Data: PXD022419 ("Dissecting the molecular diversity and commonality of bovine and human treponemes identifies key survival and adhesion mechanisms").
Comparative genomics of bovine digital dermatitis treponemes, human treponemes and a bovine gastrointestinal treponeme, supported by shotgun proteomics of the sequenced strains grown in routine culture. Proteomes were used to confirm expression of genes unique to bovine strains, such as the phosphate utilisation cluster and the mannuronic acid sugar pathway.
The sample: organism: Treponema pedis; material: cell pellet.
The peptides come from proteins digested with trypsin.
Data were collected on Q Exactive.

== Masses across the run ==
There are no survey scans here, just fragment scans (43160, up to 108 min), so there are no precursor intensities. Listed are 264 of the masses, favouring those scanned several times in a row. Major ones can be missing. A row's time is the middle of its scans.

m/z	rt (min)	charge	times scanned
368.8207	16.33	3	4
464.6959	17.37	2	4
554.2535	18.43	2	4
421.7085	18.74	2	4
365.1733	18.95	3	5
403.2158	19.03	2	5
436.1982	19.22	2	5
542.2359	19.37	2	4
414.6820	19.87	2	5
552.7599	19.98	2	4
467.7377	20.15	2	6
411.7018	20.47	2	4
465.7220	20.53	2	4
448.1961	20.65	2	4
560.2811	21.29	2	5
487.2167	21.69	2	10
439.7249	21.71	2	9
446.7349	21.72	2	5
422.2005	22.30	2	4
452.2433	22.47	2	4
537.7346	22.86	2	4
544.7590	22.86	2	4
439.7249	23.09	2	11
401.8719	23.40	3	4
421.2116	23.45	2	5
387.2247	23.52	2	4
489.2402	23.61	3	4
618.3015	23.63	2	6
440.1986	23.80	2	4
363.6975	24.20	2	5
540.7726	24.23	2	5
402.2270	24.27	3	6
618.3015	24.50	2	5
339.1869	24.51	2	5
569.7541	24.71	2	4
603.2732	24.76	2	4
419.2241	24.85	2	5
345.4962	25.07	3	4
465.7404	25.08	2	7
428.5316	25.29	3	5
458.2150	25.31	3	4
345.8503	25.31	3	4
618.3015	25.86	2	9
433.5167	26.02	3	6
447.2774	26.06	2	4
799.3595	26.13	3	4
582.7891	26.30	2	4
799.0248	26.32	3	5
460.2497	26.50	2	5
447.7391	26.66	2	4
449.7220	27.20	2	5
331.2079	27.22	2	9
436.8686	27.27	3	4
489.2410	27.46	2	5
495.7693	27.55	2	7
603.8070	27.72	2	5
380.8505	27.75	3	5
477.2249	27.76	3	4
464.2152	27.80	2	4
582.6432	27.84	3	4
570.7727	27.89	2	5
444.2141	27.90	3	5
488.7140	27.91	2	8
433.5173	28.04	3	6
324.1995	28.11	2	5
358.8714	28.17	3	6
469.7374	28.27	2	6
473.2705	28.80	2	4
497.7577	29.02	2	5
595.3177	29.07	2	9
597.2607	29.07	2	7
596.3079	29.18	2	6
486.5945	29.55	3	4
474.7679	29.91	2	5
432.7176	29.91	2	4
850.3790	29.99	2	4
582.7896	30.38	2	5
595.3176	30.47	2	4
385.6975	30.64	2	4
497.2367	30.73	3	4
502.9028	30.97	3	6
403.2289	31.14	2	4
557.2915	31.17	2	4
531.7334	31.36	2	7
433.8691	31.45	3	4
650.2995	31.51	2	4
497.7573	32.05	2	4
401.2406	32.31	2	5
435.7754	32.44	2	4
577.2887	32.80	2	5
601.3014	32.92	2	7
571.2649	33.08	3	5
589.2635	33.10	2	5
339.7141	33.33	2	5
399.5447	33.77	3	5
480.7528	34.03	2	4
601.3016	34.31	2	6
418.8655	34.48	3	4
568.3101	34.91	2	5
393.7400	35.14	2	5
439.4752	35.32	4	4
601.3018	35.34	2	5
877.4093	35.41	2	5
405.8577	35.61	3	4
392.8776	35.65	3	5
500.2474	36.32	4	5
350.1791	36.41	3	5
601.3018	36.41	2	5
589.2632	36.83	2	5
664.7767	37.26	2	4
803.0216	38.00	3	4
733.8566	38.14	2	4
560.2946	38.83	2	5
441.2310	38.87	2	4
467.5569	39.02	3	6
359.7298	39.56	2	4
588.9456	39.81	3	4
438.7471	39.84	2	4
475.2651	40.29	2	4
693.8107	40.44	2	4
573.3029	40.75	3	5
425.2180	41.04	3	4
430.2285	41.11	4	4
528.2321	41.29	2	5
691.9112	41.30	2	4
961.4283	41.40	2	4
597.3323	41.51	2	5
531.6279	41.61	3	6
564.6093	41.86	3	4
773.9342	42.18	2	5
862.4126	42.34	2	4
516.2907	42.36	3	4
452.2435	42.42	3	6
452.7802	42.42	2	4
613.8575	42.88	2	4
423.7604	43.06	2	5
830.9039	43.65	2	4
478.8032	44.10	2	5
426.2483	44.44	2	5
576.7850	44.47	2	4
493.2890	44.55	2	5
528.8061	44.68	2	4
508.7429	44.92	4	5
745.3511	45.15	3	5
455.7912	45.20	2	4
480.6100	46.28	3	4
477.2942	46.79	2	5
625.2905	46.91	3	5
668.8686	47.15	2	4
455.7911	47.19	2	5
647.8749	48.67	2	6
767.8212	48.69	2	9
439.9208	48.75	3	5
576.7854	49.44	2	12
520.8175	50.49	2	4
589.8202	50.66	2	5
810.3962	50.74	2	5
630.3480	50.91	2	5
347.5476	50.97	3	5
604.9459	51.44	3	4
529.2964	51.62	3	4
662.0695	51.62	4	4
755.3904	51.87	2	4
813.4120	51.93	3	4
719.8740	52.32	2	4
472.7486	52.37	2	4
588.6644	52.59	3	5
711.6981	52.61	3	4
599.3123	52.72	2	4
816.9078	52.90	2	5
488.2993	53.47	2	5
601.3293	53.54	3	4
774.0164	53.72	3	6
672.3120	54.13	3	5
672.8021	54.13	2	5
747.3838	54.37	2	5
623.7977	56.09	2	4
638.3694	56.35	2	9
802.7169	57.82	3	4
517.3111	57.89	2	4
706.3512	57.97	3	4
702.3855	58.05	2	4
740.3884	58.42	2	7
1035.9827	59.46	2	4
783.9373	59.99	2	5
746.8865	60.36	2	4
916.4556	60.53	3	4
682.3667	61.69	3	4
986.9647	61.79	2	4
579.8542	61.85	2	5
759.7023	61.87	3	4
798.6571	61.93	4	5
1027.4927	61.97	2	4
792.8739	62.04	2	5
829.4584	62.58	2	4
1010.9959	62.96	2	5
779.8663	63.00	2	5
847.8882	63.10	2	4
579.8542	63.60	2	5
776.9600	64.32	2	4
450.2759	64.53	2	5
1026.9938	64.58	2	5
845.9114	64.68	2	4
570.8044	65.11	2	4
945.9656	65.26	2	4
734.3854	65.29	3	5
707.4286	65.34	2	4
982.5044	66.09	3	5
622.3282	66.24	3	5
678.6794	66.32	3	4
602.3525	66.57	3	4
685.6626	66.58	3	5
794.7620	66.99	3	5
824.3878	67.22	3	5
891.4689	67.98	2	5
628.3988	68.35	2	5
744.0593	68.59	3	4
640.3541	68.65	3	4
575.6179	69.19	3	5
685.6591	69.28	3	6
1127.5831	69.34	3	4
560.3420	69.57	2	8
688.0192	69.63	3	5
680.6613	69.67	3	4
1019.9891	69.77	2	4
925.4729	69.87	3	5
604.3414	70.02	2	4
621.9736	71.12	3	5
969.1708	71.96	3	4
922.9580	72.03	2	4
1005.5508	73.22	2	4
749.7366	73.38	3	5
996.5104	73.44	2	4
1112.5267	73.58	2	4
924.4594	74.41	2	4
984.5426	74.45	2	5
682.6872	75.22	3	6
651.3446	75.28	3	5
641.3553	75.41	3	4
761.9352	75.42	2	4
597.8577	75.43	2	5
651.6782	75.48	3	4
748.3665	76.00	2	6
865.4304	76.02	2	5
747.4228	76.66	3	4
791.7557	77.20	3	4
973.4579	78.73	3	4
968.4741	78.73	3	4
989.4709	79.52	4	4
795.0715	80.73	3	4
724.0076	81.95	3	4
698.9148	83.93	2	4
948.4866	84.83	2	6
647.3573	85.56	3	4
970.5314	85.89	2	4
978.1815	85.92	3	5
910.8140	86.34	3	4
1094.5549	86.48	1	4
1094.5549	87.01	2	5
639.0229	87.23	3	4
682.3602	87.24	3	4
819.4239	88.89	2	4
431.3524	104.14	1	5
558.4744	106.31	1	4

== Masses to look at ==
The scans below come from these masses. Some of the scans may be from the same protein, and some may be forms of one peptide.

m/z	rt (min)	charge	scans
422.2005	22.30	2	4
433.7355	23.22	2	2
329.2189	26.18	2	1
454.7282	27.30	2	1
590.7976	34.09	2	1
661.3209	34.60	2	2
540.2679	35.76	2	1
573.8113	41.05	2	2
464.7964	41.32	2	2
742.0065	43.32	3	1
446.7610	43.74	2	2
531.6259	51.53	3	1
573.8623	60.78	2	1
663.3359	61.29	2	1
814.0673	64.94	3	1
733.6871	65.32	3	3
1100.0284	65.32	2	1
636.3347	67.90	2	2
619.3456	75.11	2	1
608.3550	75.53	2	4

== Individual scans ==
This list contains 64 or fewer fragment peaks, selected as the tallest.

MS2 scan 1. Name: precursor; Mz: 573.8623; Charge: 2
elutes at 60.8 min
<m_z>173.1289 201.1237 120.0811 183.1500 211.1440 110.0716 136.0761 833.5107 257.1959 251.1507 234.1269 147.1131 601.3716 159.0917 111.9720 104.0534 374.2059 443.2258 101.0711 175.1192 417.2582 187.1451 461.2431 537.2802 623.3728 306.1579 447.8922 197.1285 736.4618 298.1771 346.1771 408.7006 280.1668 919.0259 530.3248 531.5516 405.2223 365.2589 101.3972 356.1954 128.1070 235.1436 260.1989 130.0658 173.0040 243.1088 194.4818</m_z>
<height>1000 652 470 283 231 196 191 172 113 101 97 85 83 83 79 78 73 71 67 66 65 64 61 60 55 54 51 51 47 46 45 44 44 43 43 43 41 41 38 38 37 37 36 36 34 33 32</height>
Rank 1: TVLPIYSILK
Est. probability: 0.99
Ions assigned: 136.0761 imm. Y, 147.1131 y1, 173.1289 a2, 183.1500 internal LP-CO, 201.1237 b2, 211.1440 internal LP, 260.1989 y2, 374.2059 internal PIY, 417.2582 y7++, 461.2431 internal PIYS, 623.3728 y5, 736.4618 y6, 833.5107 y7

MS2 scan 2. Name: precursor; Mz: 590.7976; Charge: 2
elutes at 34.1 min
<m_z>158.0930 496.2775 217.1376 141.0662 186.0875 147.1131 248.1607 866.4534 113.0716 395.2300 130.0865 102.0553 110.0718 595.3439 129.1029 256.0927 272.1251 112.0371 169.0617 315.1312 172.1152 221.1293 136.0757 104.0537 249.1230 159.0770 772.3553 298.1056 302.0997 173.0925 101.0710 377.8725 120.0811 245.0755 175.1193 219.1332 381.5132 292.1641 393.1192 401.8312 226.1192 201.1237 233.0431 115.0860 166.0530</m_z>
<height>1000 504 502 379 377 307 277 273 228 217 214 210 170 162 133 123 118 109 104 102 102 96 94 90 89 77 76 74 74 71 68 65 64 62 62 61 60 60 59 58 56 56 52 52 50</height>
Rank 1: NAEGDVVTFTK
Est. probability: 0.99
Ions assigned: 102.0553 imm. E, 120.0811 imm. F, 129.1029 y1-H2O, 130.0865 y1-NH3, 147.1131 y1, 158.0930 a2, 169.0617 b2-NH3, 186.0875 b2, 201.1237 internal VT, 221.1293 internal TF-CO, 248.1607 y2, 249.1230 internal TF, 272.1251 internal GDV, 298.1056 b3-NH3, 302.0997 internal EGD, 315.1312 b3, 395.2300 y3, 496.2775 y4, 595.3439 y5

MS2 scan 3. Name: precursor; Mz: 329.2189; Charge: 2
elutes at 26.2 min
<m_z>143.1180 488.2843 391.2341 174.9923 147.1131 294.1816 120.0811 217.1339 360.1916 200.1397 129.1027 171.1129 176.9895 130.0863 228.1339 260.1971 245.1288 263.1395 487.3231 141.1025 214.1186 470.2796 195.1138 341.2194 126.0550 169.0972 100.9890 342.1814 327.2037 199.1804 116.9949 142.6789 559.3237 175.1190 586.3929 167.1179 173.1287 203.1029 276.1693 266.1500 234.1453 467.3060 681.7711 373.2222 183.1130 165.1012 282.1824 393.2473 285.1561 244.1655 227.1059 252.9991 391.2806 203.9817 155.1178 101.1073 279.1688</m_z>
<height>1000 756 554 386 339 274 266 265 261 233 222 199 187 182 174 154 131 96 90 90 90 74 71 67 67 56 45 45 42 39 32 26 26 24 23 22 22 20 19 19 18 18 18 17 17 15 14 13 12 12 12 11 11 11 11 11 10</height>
Rank 1: not identified

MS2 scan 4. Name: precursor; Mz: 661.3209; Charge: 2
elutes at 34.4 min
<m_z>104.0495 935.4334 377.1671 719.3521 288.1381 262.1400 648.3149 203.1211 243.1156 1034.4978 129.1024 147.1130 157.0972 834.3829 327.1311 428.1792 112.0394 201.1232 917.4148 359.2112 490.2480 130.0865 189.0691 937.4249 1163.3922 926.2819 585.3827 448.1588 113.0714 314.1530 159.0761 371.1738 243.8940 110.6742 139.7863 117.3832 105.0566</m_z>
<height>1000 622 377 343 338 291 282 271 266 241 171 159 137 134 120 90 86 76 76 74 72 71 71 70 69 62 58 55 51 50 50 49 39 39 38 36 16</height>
Rank 1: VGMVTDAGTIDDK
Est. probability: 0.99
Ions assigned: 129.1024 a2, 130.0865 y1-NH3, 147.1130 y1, 157.0972 b2, 159.0761 internal GT, 189.0691 internal GM, 201.1232 internal VT, 262.1400 y2, 288.1381 b3, 377.1671 y3, 490.2480 y4, 648.3149 y6, 719.3521 y7, 834.3829 y8, 917.4148 y9-H2O, 935.4334 y9, 1034.4978 y10

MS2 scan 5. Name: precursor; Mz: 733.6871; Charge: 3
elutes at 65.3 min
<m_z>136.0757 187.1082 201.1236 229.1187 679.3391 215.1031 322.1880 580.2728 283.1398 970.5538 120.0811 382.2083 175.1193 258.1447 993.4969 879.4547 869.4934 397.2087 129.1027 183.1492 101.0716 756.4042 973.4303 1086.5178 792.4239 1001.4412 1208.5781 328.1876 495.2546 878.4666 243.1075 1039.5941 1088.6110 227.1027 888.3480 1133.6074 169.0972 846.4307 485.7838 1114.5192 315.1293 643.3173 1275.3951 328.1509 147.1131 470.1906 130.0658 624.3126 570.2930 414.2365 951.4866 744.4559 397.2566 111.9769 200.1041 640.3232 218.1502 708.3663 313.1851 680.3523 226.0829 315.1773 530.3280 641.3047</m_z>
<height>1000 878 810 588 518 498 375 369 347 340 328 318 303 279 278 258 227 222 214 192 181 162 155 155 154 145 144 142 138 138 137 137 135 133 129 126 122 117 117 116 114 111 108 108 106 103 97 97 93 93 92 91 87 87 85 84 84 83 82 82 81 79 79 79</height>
Rank 1: DVLSFM[Oxidation]NPASQNSLVEEFR
Est. probability: 0.99
Ions assigned: 101.0716 imm. Q, 120.0811 imm. F, 175.1193 y1, 187.1082 a2, 215.1031 b2, 283.1398 internal NPA, 322.1880 y2, 328.1876 b3, 397.2087 b4-H2O, 414.2365 internal NSLV, 580.2728 y4, 640.3232 y11++, 679.3391 y5, 792.4239 y6, 879.4547 y7, 993.4969 y8, 1208.5781 y10

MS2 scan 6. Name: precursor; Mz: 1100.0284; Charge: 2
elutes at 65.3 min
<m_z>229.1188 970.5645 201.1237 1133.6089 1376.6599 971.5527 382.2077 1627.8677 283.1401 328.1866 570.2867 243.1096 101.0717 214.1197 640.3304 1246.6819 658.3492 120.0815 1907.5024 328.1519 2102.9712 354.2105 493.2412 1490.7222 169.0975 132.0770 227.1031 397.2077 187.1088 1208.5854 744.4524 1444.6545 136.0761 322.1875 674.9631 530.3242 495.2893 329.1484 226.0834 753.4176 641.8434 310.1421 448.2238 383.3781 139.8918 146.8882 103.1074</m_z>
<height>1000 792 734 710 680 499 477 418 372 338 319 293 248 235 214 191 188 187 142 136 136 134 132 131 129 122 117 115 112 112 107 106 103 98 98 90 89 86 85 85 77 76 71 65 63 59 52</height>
The same neutral mass as scan 5, at another charge and at about the same time. Shared peaks include that scan's b3, y2 and y10.
Rank 1: DVLSFM[Oxidation]NPASQNSLVEEFR
Est. probability: 0.90
Ions assigned: 101.0717 imm. Q, 120.0815 imm. F, 187.1088 a2, 322.1875 y2, 328.1866 b3, 397.2077 b4-H2O, 1208.5854 y10, 1490.7222 y13

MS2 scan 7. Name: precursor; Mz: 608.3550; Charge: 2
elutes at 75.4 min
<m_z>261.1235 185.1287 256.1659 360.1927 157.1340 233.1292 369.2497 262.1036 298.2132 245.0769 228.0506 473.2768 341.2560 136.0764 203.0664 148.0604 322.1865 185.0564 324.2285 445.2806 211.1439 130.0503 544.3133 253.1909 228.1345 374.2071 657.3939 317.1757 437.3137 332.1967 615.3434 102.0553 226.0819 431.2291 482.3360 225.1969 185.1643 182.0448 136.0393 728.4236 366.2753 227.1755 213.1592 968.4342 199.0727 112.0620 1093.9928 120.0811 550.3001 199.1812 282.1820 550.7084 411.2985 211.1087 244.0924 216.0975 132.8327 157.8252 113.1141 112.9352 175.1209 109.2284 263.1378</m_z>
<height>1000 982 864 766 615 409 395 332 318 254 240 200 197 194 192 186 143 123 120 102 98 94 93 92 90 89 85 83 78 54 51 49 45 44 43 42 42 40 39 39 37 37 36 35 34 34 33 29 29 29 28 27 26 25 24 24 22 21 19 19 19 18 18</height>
Rank 1: ALALLPYVINE
Est. probability: 0.99
Ions assigned: 102.0553 imm. E, 130.0503 y1-H2O, 136.0764 imm. Y, 148.0604 y1, 157.1340 a2, 185.1287 b2, 185.1643 internal VI-CO, 199.1812 internal LL-CO, 211.1439 internal LP, 213.1592 internal VI, 227.1755 internal LL, 228.1345 internal IN, 233.1292 internal PY-CO, 244.0924 y2-H2O, 245.0769 y2-NH3, 256.1659 b3, 261.1235 internal PY, 262.1036 y2, 263.1378 internal YV, 298.2132 internal LAL, 324.2285 internal LLP, 341.2560 a4, 360.1927 internal PYV, 369.2497 b4, 374.2071 internal LPY, 411.2985 internal LALL, 473.2768 internal LPYV, 482.3360 b5

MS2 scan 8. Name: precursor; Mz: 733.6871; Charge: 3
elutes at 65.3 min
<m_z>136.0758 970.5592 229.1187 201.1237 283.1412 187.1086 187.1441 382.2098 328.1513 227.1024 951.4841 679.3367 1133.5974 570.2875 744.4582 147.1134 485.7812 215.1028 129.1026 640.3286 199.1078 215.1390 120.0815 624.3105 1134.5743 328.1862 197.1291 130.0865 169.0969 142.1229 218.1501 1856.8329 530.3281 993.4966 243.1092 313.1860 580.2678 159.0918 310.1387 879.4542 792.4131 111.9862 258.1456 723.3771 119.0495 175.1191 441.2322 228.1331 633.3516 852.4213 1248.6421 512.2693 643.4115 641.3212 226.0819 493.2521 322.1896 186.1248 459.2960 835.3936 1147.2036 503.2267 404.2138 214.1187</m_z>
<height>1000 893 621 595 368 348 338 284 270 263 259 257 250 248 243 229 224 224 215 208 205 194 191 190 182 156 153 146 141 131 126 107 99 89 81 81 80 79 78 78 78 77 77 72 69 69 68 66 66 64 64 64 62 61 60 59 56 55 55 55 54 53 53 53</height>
Same precursor as scan 5 and at about the same time. Shared peaks include scan 5's y1, y2, y4, y5, y6, y7, y8 and y11++.
Rank 1: DVLSFM[Oxidation]NPASQNSLVEEFR
Est. probability: 0.99
Ions assigned: 120.0815 imm. F, 175.1191 y1, 187.1086 a2, 215.1028 b2, 322.1896 y2, 328.1862 b3, 580.2678 y4, 640.3286 y11++, 679.3367 y5, 792.4131 y6, 879.4542 y7, 993.4966 y8
Another precursor seems to contribute: DLVNQPANVIYPETLAQIAK/3 at m/z 733.07, with 147.1134 y1, 218.1501 y2, 229.1187 b2, 530.3281 y5, 570.2875 b5, 643.4115 y6, 744.4582 y7, 852.4213 b8, 951.4841 b9, 970.5592 y9

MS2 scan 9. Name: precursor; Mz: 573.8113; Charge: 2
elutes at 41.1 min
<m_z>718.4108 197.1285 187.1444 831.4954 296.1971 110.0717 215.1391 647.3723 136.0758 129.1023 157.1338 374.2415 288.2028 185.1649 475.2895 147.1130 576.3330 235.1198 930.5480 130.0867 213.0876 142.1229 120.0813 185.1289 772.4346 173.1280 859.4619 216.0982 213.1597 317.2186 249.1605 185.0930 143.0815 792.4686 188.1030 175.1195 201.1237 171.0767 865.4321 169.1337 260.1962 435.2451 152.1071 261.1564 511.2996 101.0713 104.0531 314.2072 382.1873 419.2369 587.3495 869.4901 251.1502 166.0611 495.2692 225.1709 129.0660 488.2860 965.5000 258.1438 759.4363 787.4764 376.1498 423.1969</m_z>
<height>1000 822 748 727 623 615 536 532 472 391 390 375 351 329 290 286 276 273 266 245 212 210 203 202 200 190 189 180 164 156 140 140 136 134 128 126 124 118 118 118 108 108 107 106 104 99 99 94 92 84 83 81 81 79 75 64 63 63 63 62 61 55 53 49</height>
Rank 1: AIPDYVNNLK
Est. probability: 0.99
Ions assigned: 129.1023 y1-H2O, 130.0867 y1-NH3, 136.0758 imm. Y, 147.1130 y1, 157.1338 a2, 185.1289 b2, 260.1962 y2, 374.2415 y3, 488.2860 y4, 587.3495 y5, 865.4321 y7
Another precursor seems to contribute: LTVIAATTGGLK/2 at m/z 572.85, with 215.1391 b2, 314.2072 b3, 317.2186 y3, 475.2895 y5, 576.3330 y6, 647.3723 y7, 718.4108 y8, 831.4954 y9

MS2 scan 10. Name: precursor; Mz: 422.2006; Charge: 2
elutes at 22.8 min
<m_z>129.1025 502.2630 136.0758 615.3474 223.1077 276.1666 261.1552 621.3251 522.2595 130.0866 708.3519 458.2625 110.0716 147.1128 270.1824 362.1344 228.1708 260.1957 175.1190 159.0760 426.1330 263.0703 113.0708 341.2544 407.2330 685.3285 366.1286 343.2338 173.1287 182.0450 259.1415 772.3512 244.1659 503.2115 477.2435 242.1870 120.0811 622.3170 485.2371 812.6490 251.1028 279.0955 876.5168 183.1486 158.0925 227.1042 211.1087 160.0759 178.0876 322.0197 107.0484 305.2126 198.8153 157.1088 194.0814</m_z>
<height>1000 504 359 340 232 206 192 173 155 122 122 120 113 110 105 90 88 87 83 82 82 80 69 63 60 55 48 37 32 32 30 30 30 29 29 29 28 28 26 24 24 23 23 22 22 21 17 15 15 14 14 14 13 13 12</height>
Rank 1: ASYDM[Oxidation]IK
Est. probability: 0.99
Ions assigned: 129.1025 y1-H2O, 130.0866 y1-NH3, 136.0758 imm. Y, 147.1128 y1, 159.0760 b2, 242.1870 y2-H2O, 260.1957 y2, 343.2338 y3-CH4SO, 407.2330 y3, 458.2625 y4-CH4SO, 522.2595 y4, 621.3251 y5-CH4SO, 685.3285 y5, 708.3519 y6-CH4SO, 772.3512 y6

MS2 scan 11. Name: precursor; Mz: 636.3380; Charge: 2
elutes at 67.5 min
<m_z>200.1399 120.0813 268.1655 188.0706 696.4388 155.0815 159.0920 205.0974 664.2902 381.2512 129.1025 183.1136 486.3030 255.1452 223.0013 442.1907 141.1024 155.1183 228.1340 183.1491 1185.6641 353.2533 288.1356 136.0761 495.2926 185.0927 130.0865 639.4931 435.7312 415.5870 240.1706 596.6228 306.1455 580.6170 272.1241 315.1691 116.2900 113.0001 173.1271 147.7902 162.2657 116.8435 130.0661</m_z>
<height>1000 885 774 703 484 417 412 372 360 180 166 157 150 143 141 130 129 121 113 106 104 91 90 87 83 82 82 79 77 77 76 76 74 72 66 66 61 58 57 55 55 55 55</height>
Rank 1: no peptide assigned

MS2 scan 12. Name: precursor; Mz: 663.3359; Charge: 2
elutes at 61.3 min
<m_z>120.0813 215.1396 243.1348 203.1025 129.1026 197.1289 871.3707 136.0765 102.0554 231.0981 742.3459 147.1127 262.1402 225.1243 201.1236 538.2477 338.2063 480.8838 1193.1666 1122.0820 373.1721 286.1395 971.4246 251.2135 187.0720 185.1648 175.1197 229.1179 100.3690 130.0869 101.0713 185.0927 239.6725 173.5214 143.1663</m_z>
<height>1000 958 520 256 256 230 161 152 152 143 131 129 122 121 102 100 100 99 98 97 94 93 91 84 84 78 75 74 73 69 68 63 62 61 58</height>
Rank 1: ELIVEGFFEDK
Est. probability: 0.99
Ions assigned: 102.0554 a1, 120.0813 imm. F, 129.1026 y1-H2O, 130.0869 y1-NH3, 147.1127 y1, 187.0720 internal EG, 201.1236 internal VE-CO, 215.1396 a2, 225.1243 b2-H2O, 229.1179 internal VE, 243.1348 b2, 262.1402 y2, 286.1395 internal VEG, 338.2063 b3-H2O, 373.1721 y3-H2O, 538.2477 y4, 742.3459 y6, 871.3707 y7

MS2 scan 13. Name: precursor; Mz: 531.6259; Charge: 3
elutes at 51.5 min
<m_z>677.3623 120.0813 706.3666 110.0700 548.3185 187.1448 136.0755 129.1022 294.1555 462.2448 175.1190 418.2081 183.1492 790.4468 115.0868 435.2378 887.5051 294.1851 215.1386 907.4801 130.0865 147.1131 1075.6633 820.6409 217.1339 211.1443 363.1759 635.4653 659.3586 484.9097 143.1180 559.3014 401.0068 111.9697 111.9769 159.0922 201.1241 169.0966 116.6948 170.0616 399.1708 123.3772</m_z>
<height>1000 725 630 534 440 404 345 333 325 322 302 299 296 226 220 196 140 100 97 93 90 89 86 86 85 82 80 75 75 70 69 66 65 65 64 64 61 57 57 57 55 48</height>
Rank 1: VGHPAPFPIELPYR
Est. probability: 0.99
Ions assigned: 110.0700 imm. H, 120.0813 imm. F, 129.1022 a2, 136.0755 imm. Y, 169.0966 internal PA, 175.1190 y1, 183.1492 internal PI-CO, 211.1443 internal PI, 294.1555 b3, 363.1759 internal GHPA, 418.2081 y3-NH3, 435.2378 y3, 462.2448 b5, 548.3185 y4, 559.3014 b6, 659.3586 y5-H2O, 677.3623 y5, 706.3666 b7, 790.4468 y6, 887.5051 y7

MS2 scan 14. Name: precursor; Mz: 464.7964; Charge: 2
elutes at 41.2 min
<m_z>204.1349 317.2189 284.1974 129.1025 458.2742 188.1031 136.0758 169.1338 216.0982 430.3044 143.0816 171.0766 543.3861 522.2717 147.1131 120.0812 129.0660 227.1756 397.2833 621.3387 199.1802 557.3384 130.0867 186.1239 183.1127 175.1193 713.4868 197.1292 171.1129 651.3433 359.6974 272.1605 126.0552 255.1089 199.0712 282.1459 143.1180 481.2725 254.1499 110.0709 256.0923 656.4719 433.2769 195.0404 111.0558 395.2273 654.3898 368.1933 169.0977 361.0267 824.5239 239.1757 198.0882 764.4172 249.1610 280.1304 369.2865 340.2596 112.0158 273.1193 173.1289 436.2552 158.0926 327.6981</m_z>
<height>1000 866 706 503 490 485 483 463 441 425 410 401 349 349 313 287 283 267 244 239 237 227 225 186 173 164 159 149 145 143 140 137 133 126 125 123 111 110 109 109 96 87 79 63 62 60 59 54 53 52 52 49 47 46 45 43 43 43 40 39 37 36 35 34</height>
Rank 1: NTGIIILGK
Est. probability: 0.99
Ions assigned: 129.1025 y1-H2O, 130.0867 y1-NH3, 147.1131 y1, 186.1239 y2-H2O, 188.1031 a2, 198.0882 b2-H2O, 199.0712 b2-NH3, 204.1349 y2, 216.0982 b2, 254.1499 internal TGI-H2O, 255.1089 b3-H2O, 256.0923 b3-NH3, 272.1605 internal TGI, 273.1193 b3, 284.1974 internal GII, 317.2189 y3, 340.2596 internal III, 368.1933 b4-H2O, 397.2833 internal GIII, 430.3044 y4, 481.2725 b5-H2O, 543.3861 y5, 656.4719 y6, 713.4868 y7

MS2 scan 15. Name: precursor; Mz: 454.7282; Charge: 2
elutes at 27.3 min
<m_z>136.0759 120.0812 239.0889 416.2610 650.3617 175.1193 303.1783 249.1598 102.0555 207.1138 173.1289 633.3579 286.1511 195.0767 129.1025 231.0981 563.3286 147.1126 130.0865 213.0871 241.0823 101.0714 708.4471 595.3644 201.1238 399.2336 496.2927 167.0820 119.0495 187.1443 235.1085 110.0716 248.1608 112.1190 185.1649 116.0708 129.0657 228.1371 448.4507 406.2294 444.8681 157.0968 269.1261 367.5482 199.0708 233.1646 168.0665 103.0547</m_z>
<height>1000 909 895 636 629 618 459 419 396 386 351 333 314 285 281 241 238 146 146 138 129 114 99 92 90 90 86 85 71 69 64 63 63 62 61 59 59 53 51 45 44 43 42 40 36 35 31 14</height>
Rank 1: EESFIQR
Est. probability: 0.98
Ions assigned: 101.0714 imm. Q, 102.0555 a1, 120.0812 imm. F, 175.1193 y1, 207.1138 internal SF-CO, 231.0981 a2, 235.1085 internal SF, 241.0823 b2-H2O, 286.1511 y2-NH3, 303.1783 y2, 399.2336 y3-NH3, 416.2610 y3, 563.3286 y4, 650.3617 y5

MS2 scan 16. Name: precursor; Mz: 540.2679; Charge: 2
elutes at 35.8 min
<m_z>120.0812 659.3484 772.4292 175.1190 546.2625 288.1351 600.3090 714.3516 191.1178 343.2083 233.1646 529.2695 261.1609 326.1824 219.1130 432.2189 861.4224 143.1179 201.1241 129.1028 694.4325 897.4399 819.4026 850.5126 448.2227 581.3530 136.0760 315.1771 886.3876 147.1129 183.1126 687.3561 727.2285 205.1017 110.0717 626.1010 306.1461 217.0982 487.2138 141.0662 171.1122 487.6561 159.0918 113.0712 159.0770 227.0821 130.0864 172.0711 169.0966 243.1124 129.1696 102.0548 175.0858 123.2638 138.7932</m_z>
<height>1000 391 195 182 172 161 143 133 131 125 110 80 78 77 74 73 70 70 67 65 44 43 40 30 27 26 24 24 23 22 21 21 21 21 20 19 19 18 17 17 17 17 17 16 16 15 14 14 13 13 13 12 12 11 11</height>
Rank 1: FAFNAGEPAR
Est. probability: 0.99
Ions assigned: 102.0548 imm. E, 120.0812 imm. F, 169.0966 internal PA, 175.1190 y1, 191.1178 a2, 219.1130 b2, 326.1824 y3-NH3, 343.2083 y3, 529.2695 y5, 600.3090 y6, 714.3516 y7, 861.4224 y8
Another precursor seems to contribute: GTFIINGAER/2 at m/z 539.29, with 159.0770 b2, 306.1461 b3, 432.2189 y4, 546.2625 y5, 659.3484 y6, 772.4292 y7

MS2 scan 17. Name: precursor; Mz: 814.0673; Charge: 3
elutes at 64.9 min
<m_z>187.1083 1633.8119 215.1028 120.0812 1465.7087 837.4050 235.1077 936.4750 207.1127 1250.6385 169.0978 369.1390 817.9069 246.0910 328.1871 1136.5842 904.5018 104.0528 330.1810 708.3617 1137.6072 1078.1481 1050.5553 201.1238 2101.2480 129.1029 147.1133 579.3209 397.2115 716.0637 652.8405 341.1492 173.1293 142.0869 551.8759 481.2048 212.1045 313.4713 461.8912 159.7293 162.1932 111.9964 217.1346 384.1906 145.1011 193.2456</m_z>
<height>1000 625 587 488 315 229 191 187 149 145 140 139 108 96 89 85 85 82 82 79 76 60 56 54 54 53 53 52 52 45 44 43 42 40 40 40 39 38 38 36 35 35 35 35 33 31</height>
Rank 1: DVLSFMNPASQNSLVEEFREK
Est. probability: 0.99
Ions assigned: 104.0528 imm. M, 120.0812 imm. F, 129.1029 y1-H2O, 147.1133 y1, 169.0978 internal PA, 173.1293 internal LS-CO, 187.1083 a2, 201.1238 internal LS, 207.1127 internal SF-CO, 215.1028 b2, 235.1077 internal SF, 246.0910 internal MN, 328.1871 b3, 397.2115 b4-H2O, 579.3209 y4, 708.3617 y5, 837.4050 y6, 936.4750 y7, 1136.5842 y9, 1250.6385 y10, 1465.7087 y12, 1633.8119 y14

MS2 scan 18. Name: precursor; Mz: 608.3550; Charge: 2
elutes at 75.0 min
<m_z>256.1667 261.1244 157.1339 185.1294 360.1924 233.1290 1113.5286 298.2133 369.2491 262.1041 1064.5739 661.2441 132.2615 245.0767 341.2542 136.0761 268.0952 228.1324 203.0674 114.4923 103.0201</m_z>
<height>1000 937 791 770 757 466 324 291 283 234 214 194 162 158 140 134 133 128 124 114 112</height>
Same precursor as scan 7 and at about the same time. The peaks in common include scan 7's b2, b3, b4 and y2.
Rank 1: ALALLPYVINE
Est. probability: 0.90
Ions assigned: 136.0761 imm. Y, 157.1339 a2, 185.1294 b2, 228.1324 internal IN, 233.1290 internal PY-CO, 245.0767 y2-NH3, 256.1667 b3, 261.1244 internal PY, 262.1041 y2, 298.2133 internal LAL, 341.2542 a4, 360.1924 internal PYV, 369.2491 b4

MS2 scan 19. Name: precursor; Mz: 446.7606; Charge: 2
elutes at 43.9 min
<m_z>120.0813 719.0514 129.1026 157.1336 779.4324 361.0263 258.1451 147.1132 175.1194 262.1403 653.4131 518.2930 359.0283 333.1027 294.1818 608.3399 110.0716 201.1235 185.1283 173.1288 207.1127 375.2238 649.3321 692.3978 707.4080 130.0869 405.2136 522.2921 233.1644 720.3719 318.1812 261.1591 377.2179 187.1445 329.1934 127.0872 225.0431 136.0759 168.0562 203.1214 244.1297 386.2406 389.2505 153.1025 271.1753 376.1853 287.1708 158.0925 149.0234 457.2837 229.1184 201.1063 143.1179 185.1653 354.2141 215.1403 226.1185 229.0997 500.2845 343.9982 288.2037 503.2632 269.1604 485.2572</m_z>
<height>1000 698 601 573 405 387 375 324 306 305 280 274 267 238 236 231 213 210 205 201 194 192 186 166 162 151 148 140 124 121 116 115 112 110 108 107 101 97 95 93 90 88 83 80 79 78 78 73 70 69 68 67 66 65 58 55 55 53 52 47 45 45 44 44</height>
Rank 1: ISGLFLDK
Est. probability: 0.99
Ions assigned: 120.0813 imm. F, 129.1026 y1-H2O, 130.0869 y1-NH3, 147.1132 y1, 173.1288 a2, 201.1235 b2, 244.1297 y2-H2O, 258.1451 b3, 262.1403 y2, 318.1812 internal GLF, 375.2238 y3, 376.1853 internal FLD, 405.2136 internal SGLF, 500.2845 b5-H2O, 518.2930 b5, 522.2921 y4, 692.3978 y6, 779.4324 y7
Another precursor seems to contribute: KAAMTLAMETLR/3 at m/z 445.91, with 175.1194 y1, 271.1753 b3, 288.2037 y2, 389.2505 y3, 503.2632 b5, 649.3321 y5, 720.3719 y6

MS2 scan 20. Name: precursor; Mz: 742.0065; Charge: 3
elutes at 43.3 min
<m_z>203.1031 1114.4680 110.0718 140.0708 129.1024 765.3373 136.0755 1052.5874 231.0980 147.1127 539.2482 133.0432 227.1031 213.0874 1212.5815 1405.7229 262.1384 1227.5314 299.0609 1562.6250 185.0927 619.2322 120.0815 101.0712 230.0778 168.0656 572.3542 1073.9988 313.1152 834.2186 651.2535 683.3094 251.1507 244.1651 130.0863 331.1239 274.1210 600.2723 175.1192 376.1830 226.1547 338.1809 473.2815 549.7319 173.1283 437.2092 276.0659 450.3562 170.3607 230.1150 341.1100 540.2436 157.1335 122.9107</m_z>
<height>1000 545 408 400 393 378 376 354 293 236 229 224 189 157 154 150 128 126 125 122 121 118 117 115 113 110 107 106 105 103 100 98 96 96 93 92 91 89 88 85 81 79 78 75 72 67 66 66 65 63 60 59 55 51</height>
Rank 1: no reliable match

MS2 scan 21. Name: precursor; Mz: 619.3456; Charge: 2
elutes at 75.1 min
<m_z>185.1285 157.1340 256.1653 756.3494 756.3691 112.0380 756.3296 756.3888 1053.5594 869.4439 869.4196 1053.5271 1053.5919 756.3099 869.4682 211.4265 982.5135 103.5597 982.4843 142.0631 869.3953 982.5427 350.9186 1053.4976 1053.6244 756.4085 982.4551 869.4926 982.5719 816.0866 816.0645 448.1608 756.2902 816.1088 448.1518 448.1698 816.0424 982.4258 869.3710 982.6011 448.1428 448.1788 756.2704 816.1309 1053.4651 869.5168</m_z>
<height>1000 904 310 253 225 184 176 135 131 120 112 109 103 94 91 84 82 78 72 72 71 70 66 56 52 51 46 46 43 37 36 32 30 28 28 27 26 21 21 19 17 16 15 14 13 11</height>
Rank 1: not identified

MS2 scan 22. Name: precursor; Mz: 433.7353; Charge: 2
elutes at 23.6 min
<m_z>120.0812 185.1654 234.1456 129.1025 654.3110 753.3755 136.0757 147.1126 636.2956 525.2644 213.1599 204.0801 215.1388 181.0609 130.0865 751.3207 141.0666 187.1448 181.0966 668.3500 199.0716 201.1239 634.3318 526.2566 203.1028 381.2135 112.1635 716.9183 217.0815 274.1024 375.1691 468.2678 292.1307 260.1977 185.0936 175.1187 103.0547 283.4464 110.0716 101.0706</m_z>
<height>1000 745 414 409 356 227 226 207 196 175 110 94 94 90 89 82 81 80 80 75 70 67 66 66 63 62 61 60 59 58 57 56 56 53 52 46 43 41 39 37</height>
Rank 1: IVESGFSK
Est. probability: 0.99
Ions assigned: 120.0812 imm. F, 129.1025 y1-H2O, 130.0865 y1-NH3, 147.1126 y1, 185.1654 a2, 199.0716 internal ES-H2O, 213.1599 b2, 217.0815 internal ES, 234.1456 y2, 274.1024 internal ESG, 292.1307 internal SGF, 381.2135 y3, 525.2644 y5, 636.2956 y6-H2O, 654.3110 y6, 753.3755 y7

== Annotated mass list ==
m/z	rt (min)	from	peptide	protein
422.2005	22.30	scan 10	ASYDM[Oxidation]IK	ABC transporter substrate-binding protein PnrA-like domain-containing protein (A0AA87THL6)
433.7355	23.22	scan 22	IVESGFSK	Uncharacterized protein (S6A4T6)
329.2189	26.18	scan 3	no label	-
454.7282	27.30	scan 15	EESFIQR	Uncharacterized protein (S6A4T6)
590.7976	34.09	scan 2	NAEGDVVTFTK	cheW-1
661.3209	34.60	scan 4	VGMVTDAGTIDDK	ABC transporter substrate-binding protein PnrA-like domain-containing protein (A0AA87THL6)
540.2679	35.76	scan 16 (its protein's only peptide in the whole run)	FAFNAGEPAR	Uncharacterized protein (S5ZVH6) (rests on one peptide)
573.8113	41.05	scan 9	AIPDYVNNLK	Uncharacterized protein (S6A4T6)
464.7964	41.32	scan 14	NTGIIILGK	cheW-1
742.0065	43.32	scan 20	no label	-
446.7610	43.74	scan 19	ISGLFLDK	Uncharacterized protein (S6A4T6)
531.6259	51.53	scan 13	VGHPAPFPIELPYR	Methyltransferase (A0AAE6IX92)
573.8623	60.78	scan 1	TVLPIYSILK	Uncharacterized protein (S6A4T6)
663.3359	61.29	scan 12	ELIVEGFFEDK	Uncharacterized protein (S6A4T6)
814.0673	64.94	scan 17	DVLSFMNPASQNSLVEEFREK	cheW-1
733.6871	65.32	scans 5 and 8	DVLSFM[Oxidation]NPASQNSLVEEFR	cheW-1
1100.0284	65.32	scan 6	DVLSFM[Oxidation]NPASQNSLVEEFR	cheW-1
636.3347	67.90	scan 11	no label	-
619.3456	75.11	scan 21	no label	-
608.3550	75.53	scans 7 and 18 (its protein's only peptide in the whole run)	ALALLPYVINE	rpsR (rests on one peptide)

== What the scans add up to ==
- Scans 1, 9, 12, 15, 19 and 22: 6 peptides of Uncharacterized protein (TPE_2287, S6A4T6, Treponema pedis). These scans cover residues 67-76, 86-101, 243-249, 382-392 and 486-495 of its 536 residues.
- Scans 2, 5, 6, 8, 14 and 17: 4 peptides of Chemotaxis protein CheW (cheW-1, S6A3I6, Treponema pedis). These scans cover residues 392-412, 415-423 and 436-446 of its 447 residues.
- Scans 4 and 10: 2 peptides of ABC transporter substrate-binding protein PnrA-like domain-containing protein (HMPREF9195_00118, A0AA87THL6, Treponema medium). These scans cover residues 38-50 and 295-301 of its 363 residues.